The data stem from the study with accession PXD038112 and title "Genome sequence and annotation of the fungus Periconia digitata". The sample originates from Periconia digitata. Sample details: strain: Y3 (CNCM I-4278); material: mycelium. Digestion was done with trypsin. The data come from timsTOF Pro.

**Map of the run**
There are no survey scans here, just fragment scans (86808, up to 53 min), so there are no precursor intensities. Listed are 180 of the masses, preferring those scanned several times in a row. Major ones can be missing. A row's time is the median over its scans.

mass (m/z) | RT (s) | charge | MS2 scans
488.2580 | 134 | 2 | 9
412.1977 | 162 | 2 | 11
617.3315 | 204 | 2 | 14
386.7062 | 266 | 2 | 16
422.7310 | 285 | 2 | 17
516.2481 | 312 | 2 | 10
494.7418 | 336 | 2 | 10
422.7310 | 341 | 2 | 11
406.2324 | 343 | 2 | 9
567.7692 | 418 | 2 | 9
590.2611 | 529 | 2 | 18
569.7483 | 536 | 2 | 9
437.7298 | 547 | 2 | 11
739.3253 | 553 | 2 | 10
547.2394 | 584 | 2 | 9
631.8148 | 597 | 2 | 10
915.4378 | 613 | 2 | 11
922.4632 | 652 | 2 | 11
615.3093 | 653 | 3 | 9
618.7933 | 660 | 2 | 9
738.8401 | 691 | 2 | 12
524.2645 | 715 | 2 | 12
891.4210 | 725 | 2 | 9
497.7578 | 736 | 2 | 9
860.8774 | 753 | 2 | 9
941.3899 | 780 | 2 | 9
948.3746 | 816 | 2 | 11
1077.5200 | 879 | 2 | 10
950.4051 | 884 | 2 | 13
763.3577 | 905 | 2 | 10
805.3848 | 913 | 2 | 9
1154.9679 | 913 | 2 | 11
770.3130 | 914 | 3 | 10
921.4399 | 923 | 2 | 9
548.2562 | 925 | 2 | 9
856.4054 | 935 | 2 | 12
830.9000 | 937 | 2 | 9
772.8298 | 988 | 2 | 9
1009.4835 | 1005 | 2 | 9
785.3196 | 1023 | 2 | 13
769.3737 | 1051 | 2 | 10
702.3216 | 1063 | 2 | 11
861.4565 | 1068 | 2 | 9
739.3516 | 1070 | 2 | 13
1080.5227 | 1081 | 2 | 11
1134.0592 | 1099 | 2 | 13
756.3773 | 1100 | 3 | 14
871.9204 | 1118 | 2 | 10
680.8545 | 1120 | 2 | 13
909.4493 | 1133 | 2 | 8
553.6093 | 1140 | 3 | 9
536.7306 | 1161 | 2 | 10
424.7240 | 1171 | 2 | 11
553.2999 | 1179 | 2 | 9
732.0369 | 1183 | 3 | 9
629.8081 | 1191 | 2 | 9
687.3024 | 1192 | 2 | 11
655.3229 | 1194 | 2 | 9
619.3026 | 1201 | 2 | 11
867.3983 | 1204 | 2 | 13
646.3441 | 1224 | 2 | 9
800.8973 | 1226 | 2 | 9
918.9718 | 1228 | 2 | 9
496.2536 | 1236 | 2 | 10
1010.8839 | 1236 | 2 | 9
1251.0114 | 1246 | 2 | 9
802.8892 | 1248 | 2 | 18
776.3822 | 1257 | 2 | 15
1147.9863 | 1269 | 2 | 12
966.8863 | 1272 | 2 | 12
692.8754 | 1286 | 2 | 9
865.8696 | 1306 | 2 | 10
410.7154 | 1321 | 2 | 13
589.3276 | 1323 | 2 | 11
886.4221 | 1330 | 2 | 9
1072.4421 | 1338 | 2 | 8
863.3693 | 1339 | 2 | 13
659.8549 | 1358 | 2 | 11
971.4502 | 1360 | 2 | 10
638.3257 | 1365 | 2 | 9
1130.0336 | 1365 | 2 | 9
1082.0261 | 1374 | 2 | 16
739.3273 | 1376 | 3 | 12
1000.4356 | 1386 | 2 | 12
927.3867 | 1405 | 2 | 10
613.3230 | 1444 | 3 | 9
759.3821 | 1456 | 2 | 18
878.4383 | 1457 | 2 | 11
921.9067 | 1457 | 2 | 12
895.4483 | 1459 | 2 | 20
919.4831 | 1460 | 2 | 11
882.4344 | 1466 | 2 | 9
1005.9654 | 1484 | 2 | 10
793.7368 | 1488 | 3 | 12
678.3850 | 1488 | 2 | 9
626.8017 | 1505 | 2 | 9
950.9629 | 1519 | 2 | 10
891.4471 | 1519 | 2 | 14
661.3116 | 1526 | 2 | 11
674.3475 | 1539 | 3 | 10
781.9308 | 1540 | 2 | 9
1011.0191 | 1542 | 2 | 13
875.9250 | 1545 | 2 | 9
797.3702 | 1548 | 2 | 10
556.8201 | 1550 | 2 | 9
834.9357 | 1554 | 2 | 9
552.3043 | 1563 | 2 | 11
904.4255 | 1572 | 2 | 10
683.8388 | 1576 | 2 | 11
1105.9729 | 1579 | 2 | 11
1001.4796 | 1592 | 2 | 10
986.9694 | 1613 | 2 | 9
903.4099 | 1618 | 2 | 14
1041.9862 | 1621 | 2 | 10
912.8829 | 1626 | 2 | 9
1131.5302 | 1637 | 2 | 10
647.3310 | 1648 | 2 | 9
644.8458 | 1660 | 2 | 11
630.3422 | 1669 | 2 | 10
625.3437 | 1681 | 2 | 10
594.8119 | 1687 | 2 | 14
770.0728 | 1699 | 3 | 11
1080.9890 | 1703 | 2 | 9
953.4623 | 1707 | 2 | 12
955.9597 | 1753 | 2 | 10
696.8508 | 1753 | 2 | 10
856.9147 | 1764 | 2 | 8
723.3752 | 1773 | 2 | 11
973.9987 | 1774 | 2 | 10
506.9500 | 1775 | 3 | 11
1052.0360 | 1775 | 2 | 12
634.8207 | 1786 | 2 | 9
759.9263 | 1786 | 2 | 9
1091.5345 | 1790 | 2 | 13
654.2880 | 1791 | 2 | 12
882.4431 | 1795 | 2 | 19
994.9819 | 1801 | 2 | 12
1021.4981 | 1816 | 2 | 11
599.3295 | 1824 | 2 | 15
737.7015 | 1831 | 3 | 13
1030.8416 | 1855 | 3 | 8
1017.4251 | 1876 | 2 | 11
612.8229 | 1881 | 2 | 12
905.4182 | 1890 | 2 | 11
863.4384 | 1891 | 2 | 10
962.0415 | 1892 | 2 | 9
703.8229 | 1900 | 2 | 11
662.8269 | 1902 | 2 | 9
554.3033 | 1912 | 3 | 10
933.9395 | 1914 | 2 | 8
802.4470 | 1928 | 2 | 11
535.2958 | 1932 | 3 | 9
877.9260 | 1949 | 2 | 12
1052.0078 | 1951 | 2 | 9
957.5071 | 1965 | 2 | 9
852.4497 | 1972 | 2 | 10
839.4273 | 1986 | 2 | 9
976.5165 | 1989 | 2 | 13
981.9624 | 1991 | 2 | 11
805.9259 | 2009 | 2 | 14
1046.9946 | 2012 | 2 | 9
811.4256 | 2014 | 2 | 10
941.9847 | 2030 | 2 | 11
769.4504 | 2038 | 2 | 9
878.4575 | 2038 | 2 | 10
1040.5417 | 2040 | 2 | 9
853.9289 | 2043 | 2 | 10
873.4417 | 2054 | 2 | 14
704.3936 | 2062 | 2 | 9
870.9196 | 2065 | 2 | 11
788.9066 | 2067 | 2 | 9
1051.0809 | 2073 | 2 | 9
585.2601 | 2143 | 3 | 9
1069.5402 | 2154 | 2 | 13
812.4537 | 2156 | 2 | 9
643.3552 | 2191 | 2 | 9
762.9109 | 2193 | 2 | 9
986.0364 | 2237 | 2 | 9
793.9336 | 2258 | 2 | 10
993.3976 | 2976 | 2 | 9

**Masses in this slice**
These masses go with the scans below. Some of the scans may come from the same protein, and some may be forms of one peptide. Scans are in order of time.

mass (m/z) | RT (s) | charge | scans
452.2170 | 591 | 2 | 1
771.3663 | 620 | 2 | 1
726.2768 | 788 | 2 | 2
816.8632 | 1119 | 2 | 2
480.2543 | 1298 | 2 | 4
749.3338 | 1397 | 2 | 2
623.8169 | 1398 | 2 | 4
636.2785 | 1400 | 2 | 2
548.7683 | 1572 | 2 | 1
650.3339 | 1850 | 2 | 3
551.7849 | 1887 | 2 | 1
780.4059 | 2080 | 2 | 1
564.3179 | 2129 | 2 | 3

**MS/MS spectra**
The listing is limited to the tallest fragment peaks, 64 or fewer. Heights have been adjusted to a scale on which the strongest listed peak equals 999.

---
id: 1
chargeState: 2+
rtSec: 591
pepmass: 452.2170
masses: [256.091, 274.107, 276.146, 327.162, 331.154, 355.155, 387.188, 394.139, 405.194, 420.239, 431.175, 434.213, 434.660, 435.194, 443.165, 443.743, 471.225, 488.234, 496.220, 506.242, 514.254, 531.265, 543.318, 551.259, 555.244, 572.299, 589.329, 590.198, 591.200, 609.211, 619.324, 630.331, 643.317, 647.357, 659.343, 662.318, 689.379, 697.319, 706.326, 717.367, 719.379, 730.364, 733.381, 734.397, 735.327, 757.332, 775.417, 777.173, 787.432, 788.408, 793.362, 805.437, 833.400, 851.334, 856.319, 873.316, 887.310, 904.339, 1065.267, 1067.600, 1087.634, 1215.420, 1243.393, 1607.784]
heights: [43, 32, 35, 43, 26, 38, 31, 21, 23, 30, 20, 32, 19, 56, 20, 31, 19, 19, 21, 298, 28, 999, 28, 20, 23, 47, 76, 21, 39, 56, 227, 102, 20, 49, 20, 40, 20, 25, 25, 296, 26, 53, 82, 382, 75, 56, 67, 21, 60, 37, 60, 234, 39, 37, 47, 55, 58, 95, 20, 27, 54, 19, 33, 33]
Call: ADSVPMQR (85%); something unlisted (15%)
Source protein: Orc1-like AAA ATPase domain-containing protein (PDIGIT_LOCUS6845, A0A9W4UCQ2)
Fragment assignments: y4 = 531.265; y6 = 717.367; y5 = 630.331; b3-H2O = 256.091; b4-H2O = 355.155; y3 = 434.213

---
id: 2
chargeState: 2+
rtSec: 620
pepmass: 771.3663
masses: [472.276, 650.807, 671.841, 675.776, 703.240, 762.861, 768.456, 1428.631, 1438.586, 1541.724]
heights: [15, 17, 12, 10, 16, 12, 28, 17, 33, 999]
Call: IEDDDDAPAKPVEK (90%)
Source protein: TRUD domain-containing protein (PDIGIT_LOCUS9458, A0A9W4UI34)
Fragment assignments: p = 1541.724; y7 = 768.456; y13 = 1428.631; b6 = 703.240; y4 = 472.276; p-NH3++ = 762.861

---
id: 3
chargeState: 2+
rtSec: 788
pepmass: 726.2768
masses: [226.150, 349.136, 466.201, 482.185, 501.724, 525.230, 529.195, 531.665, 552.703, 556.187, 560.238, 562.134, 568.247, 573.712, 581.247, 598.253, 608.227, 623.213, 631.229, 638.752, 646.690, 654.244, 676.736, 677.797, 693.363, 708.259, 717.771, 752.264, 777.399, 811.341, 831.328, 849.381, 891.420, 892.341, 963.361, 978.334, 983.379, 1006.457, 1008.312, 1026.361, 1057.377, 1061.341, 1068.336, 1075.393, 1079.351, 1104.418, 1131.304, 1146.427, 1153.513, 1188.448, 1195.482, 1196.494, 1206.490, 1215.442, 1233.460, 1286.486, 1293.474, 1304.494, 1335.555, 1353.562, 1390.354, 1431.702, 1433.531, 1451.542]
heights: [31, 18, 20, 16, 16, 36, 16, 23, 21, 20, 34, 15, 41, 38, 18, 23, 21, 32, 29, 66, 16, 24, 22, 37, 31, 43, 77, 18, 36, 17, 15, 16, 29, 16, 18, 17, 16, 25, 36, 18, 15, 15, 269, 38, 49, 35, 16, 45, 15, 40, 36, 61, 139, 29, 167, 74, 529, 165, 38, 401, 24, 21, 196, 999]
Call: no peptide assigned

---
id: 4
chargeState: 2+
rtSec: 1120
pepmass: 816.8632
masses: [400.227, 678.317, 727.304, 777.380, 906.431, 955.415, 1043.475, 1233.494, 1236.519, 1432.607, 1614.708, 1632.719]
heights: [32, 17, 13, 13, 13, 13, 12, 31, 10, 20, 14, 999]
Call: SLEMEHEVYDPQR (90%)
Source protein: Orc1-like AAA ATPase domain-containing protein (PDIGIT_LOCUS6845, A0A9W4UCQ2)
Fragment assignments: p = 1632.719; y3 = 400.227; b10 = 1233.494; y11 = 1432.607; y5 = 678.317; y7 = 906.431; y6 = 777.380; b6 = 727.304; b8 = 955.415; y8 = 1043.475

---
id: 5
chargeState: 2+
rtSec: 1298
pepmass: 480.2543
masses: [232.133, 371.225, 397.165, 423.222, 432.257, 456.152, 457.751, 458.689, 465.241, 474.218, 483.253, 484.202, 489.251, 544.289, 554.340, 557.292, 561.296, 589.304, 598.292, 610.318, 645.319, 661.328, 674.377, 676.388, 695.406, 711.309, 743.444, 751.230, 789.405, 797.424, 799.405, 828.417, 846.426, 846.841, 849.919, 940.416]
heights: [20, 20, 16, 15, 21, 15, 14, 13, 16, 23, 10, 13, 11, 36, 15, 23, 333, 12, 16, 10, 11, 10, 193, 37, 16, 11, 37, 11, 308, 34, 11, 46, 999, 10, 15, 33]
Call: IGDIESLGR (99%)
Source protein: Orc1-like AAA ATPase domain-containing protein (PDIGIT_LOCUS6845, A0A9W4UCQ2)
Fragment assignments: y8 = 846.426; y5 = 561.296; y7 = 789.405; y6 = 674.377; y8-H2O = 828.417; y4 = 432.257

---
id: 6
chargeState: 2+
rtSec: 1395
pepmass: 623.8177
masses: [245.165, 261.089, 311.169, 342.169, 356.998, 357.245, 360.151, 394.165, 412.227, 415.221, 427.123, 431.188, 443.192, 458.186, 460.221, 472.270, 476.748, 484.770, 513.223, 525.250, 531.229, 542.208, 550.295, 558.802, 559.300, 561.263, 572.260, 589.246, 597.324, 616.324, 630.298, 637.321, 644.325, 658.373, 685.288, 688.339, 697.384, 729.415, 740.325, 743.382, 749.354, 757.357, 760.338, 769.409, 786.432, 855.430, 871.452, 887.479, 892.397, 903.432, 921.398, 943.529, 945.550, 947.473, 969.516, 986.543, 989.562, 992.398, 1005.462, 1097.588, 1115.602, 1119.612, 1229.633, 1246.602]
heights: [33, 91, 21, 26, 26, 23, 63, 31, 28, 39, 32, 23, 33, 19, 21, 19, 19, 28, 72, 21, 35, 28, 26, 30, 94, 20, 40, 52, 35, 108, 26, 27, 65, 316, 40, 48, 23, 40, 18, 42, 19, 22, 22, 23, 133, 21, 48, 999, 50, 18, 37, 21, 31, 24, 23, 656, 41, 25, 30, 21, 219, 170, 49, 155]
Call: MEVTQVSDLPK (99%)
Source protein: Orc1-like AAA ATPase domain-containing protein (PDIGIT_LOCUS6845, A0A9W4UCQ2)
Fragment assignments: y8 = 887.479; y9 = 986.543; y6 = 658.373; y10 = 1115.602; y7 = 786.432; y5 = 559.300; b2 = 261.089; b3 = 360.151; b6 = 688.339; b4-H2O = 443.192; y9-H2O++ = 484.770; y7-NH3 = 769.409; y3 = 357.245; y9-NH3 = 969.516; b7-H2O = 757.357; y10-H2O = 1097.588; y4 = 472.270

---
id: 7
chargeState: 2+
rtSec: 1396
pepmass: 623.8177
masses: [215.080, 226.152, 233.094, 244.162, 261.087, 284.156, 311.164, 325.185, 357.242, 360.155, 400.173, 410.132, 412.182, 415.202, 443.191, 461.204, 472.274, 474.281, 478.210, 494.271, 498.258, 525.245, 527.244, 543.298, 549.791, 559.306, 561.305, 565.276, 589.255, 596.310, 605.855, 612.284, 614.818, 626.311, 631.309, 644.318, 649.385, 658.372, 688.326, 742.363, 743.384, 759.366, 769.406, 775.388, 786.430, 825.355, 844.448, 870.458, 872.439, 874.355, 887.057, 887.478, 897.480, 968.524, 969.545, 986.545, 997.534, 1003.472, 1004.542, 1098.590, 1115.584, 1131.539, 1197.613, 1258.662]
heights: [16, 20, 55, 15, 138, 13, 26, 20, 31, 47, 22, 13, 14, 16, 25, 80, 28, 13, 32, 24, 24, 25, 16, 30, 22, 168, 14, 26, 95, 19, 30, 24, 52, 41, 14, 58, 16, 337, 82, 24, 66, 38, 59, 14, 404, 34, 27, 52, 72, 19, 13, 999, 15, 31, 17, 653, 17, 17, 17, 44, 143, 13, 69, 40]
The same precursor as scan 6 and at about the same time. Recurring here: scan 6's y3, y4, y5, y6, y7, y8, y9 and y10.
Call: MEVTQVSDLPK (99%)
Source protein: Orc1-like AAA ATPase domain-containing protein (PDIGIT_LOCUS6845, A0A9W4UCQ2)
Fragment assignments: y8 = 887.478; y9 = 986.545; y7 = 786.430; y6 = 658.372; y5 = 559.306; y10 = 1115.584; b2 = 261.087; b5 = 589.255; b6 = 688.326; b4 = 461.204; y7-NH3 = 769.406; a2 = 233.094; y8-NH3 = 870.458; p-H2O++ = 614.818; b3 = 360.155; y9-H2O = 968.524; y3 = 357.242; y4 = 472.274; b4-H2O = 443.191; y10-NH3++ = 549.791; y2-H2O = 226.152; b9 = 1003.472; y2 = 244.162

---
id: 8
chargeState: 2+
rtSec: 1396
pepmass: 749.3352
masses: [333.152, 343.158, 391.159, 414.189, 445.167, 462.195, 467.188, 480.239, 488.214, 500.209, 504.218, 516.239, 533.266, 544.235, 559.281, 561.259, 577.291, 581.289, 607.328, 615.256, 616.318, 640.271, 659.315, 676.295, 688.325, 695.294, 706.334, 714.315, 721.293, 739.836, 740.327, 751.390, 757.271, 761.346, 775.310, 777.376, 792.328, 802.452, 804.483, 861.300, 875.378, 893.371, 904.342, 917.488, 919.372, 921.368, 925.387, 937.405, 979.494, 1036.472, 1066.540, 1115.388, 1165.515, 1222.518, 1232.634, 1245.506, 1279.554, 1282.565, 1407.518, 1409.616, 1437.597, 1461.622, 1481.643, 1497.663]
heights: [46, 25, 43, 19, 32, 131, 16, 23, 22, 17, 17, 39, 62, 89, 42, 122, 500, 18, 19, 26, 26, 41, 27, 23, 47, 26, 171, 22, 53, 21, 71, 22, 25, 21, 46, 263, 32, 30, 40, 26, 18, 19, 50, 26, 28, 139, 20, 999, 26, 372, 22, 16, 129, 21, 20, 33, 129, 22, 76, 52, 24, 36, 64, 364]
Call: AFNEVC(cam)AEPGFEK (99%)
Source protein: Orc1-like AAA ATPase domain-containing protein (PDIGIT_LOCUS6845, A0A9W4UCQ2)
Fragment assignments: y8 = 937.405; y5 = 577.291; y9 = 1036.472; p = 1497.663; y7 = 777.376; y6 = 706.334; b8 = 921.368; b4 = 462.195; y11 = 1279.554; y10 = 1165.515; b5 = 561.259; b5-NH3 = 544.235; p-H2O++ = 740.327; a5 = 533.266; b6 = 721.293; y12-NH3 = 1409.616; b8-NH3 = 904.342; y6-H2O = 688.325; b7-NH3 = 775.310; b3 = 333.152; internal FNE = 391.159; y5-H2O = 559.281; y11++ = 640.271; b7 = 792.328; b4-NH3 = 445.167; internal NEV = 343.158; y4 = 480.239; b11 = 1222.518; a8 = 893.371

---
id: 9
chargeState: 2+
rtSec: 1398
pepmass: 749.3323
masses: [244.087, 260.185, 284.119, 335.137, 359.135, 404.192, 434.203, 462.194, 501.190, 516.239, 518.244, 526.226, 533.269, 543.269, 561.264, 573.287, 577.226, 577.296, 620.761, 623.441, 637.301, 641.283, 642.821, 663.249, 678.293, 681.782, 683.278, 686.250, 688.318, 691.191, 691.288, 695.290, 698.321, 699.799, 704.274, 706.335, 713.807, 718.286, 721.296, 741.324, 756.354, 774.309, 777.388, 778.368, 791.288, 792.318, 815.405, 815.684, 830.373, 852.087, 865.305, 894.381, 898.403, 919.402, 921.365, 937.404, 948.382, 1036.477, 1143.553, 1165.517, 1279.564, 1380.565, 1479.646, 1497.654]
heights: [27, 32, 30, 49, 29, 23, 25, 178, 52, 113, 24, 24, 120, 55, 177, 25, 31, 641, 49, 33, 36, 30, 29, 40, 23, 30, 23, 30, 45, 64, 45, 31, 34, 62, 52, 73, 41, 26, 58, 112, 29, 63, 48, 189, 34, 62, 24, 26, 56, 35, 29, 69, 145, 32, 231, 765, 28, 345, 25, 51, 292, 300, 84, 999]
Same precursor as scan 8 and at about the same time. Recurring here: scan 8's b8, y5, y6, y7, y8, y9, y10 and y11.
Call: AFNEVC(cam)AEPGFEK (99%)
Source protein: Orc1-like AAA ATPase domain-containing protein (PDIGIT_LOCUS6845, A0A9W4UCQ2)
Fragment assignments: p = 1497.654; y8 = 937.404; y5 = 577.296; y9 = 1036.477; y11 = 1279.564; b8 = 921.365; b4 = 462.194; b5 = 561.264; a5 = 533.269; y6 = 706.335; b7-H2O = 774.309; b6 = 721.296; b6-NH3 = 704.274; y10 = 1165.517; y7 = 777.388; y6-H2O = 688.318; y12++ = 713.807; y8-H2O = 919.402; a4 = 434.203

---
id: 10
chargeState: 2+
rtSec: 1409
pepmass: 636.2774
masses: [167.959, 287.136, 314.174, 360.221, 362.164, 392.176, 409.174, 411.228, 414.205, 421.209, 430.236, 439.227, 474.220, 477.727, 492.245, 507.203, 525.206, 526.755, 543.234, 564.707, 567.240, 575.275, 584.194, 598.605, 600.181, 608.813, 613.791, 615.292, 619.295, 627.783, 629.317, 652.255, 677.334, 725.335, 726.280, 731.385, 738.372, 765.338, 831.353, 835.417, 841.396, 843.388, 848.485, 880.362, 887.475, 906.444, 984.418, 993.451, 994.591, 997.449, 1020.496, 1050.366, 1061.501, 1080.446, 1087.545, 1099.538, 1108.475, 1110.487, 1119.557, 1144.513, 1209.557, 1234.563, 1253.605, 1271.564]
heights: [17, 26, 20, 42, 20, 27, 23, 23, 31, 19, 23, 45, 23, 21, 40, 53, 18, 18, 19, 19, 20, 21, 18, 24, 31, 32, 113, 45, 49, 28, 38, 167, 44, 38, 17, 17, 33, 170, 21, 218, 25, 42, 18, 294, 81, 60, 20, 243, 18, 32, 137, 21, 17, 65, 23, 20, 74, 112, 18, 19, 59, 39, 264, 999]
Call: YDLDLC(cam)EESK (85%); something unlisted (15%)
Source protein: Cytochrome P450 (PDIGIT_LOCUS923, A0A9W4U2P4)
Fragment assignments: y7 = 880.362; y8 = 993.451; y6 = 765.338; y5 = 652.255; y9 = 1108.475; b4 = 507.203; b3 = 392.176; y4-H2O = 474.220

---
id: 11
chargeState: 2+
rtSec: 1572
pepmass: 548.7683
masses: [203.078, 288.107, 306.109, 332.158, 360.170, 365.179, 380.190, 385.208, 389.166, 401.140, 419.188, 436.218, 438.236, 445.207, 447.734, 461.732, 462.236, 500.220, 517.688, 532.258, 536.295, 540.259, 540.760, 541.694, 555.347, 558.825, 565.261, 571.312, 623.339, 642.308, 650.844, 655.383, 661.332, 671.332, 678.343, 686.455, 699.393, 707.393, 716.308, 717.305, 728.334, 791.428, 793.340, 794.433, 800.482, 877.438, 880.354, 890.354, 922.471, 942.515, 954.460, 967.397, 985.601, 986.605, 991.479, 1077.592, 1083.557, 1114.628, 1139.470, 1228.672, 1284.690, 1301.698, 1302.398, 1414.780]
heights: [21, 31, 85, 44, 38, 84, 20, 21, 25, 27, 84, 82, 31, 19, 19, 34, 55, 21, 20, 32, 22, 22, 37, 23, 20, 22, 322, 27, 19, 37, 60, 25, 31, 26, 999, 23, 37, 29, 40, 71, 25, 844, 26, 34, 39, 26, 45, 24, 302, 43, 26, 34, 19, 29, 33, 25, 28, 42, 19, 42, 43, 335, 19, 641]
Call: SSMLIEAMSK (99%)
Source protein: Orc1-like AAA ATPase domain-containing protein (PDIGIT_LOCUS6845, A0A9W4UCQ2)
Fragment assignments: y6 = 678.343; y7 = 791.428; y5 = 565.261; y8 = 922.471; b3 = 306.109; y3 = 365.179; b4 = 419.188; y4 = 436.218; internal SML = 332.158; y8++ = 461.732; y9-H2O = 991.479; b3-H2O = 288.107; b6 = 661.332; p-NH3++ = 540.259; internal IEAM = 445.207

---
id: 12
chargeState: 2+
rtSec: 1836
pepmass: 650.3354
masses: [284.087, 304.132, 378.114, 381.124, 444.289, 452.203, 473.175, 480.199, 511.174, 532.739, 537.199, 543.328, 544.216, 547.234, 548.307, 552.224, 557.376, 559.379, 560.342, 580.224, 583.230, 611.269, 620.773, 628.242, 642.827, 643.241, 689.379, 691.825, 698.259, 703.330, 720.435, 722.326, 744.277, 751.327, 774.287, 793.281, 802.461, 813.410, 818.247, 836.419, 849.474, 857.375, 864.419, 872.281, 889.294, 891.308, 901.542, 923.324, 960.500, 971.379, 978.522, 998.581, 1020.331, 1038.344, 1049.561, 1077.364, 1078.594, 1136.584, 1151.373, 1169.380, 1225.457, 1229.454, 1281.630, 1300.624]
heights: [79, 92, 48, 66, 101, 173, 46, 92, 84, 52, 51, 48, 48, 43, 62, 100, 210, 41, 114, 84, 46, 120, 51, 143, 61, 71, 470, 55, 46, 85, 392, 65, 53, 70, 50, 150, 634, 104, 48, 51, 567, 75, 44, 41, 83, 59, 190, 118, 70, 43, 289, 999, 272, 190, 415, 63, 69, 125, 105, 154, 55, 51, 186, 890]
Call: EGDPVLELAATGK (90%)
Source protein: Orc1-like AAA ATPase domain-containing protein (PDIGIT_LOCUS6845, A0A9W4UCQ2)
Fragment assignments: y10 = 998.581; y8 = 802.461; y7 = 689.379; y6 = 560.342; b3-H2O = 284.087; b7-H2O = 722.326; y11-H2O++ = 548.307

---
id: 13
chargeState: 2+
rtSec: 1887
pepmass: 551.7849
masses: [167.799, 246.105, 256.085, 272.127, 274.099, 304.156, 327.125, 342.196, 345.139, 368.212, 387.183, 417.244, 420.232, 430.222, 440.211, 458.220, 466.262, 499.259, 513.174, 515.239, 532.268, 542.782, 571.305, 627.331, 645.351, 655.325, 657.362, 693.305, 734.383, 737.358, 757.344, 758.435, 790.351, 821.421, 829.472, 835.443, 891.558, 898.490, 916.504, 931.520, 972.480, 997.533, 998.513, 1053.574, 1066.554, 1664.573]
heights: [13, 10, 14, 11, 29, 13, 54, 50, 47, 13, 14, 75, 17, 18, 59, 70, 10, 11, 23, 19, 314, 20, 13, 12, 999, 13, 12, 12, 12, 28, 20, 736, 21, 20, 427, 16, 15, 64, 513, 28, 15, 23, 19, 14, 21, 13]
Call: DASALLDIER (99%)
Source protein: Orc1-like AAA ATPase domain-containing protein (PDIGIT_LOCUS6845, A0A9W4UCQ2)
Fragment assignments: y5 = 645.351; y6 = 758.435; y8 = 916.504; y7 = 829.472; y4 = 532.268; y3 = 417.244; b5 = 458.220; y8-H2O = 898.490; b5-H2O = 440.211; b4-H2O = 327.125; b4 = 345.139; b3 = 274.099; p-H2O++ = 542.782; y4-NH3 = 515.239; y2 = 304.156; b6 = 571.305; a3 = 246.105

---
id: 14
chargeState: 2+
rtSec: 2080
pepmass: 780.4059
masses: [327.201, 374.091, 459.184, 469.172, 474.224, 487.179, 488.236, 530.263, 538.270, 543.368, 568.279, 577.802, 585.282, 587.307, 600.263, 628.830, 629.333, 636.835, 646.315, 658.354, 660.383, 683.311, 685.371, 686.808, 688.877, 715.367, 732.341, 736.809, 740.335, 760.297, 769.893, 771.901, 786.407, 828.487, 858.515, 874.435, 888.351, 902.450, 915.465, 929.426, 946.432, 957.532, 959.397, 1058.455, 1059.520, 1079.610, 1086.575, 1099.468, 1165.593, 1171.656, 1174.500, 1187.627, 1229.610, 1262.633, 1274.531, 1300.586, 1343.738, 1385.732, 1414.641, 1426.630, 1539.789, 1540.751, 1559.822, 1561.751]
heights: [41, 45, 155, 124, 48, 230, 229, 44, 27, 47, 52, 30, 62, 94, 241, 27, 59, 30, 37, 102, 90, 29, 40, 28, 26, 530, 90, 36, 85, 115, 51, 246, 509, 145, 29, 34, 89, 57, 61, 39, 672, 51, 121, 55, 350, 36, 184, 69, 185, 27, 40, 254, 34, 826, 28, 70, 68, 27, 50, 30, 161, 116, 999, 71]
Call: TGTLTEEGLDVLGVR (90%)
Source protein: Cation-transporting ATPase (PDIGIT_LOCUS6425, A0A9W4UE73)
Fragment assignments: p = 1559.822; y11 = 1187.627; p-NH3++ = 771.901; y10 = 1086.575; y8 = 828.487; b7 = 732.341; b6-H2O = 585.282; b9 = 902.450; y9 = 957.532; y5 = 543.368; b12 = 1229.610; b14 = 1385.732

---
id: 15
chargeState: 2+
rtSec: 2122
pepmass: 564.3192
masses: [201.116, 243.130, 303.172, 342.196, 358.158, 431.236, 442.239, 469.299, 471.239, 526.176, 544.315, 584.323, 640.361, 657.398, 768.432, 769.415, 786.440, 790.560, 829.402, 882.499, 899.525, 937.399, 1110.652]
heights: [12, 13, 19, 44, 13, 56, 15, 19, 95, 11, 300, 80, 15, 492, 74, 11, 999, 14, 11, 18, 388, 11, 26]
Call: DLIELIQQR (99%)
Source protein: Orc1-like AAA ATPase domain-containing protein (PDIGIT_LOCUS6845, A0A9W4UCQ2)
Fragment assignments: y6 = 786.440; y5 = 657.398; y7 = 899.525; y4 = 544.315; b4 = 471.239; b5 = 584.323; y6-H2O = 768.432; y3 = 431.236; b3 = 342.196; y2 = 303.172; internal LIEL = 469.299; y7-NH3 = 882.499; y5-NH3 = 640.361; internal IE = 243.130; y6-NH3 = 769.415

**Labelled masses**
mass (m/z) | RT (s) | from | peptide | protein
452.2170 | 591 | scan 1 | ADSVPMQR | Orc1-like AAA ATPase domain-containing protein (A0A9W4UCQ2)
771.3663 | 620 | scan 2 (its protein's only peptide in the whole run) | IEDDDDAPAKPVEK | TRUD domain-containing protein (A0A9W4UI34) (rests on one peptide)
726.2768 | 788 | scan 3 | no label | -
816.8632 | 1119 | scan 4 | SLEMEHEVYDPQR | Orc1-like AAA ATPase domain-containing protein (A0A9W4UCQ2)
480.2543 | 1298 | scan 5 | IGDIESLGR | Orc1-like AAA ATPase domain-containing protein (A0A9W4UCQ2)
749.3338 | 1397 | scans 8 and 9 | AFNEVC(cam)AEPGFEK | Orc1-like AAA ATPase domain-containing protein (A0A9W4UCQ2)
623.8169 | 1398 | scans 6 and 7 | MEVTQVSDLPK | Orc1-like AAA ATPase domain-containing protein (A0A9W4UCQ2)
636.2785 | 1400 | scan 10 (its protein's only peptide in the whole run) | YDLDLC(cam)EESK | Cytochrome P450 (A0A9W4U2P4) (rests on one peptide)
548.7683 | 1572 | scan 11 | SSMLIEAMSK | Orc1-like AAA ATPase domain-containing protein (A0A9W4UCQ2)
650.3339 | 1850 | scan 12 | EGDPVLELAATGK | Orc1-like AAA ATPase domain-containing protein (A0A9W4UCQ2)
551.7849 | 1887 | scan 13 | DASALLDIER | Orc1-like AAA ATPase domain-containing protein (A0A9W4UCQ2)
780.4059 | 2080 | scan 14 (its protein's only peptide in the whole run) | TGTLTEEGLDVLGVR | Cation-transporting ATPase (A0A9W4UE73) (rests on one peptide)
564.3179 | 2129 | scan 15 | DLIELIQQR | Orc1-like AAA ATPase domain-containing protein (A0A9W4UCQ2)

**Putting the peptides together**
- Scans 1, 4, 5, 6, 7, 8, 9, 11, 12, 13 and 15: 9 peptides of Orc1-like AAA ATPase domain-containing protein (PDIGIT_LOCUS6845, A0A9W4UCQ2). These scans cover residues 138-150, 206-215, 261-270, 308-316, 348-358, 456-468, 509-529 and 538-546 of its 596 residues.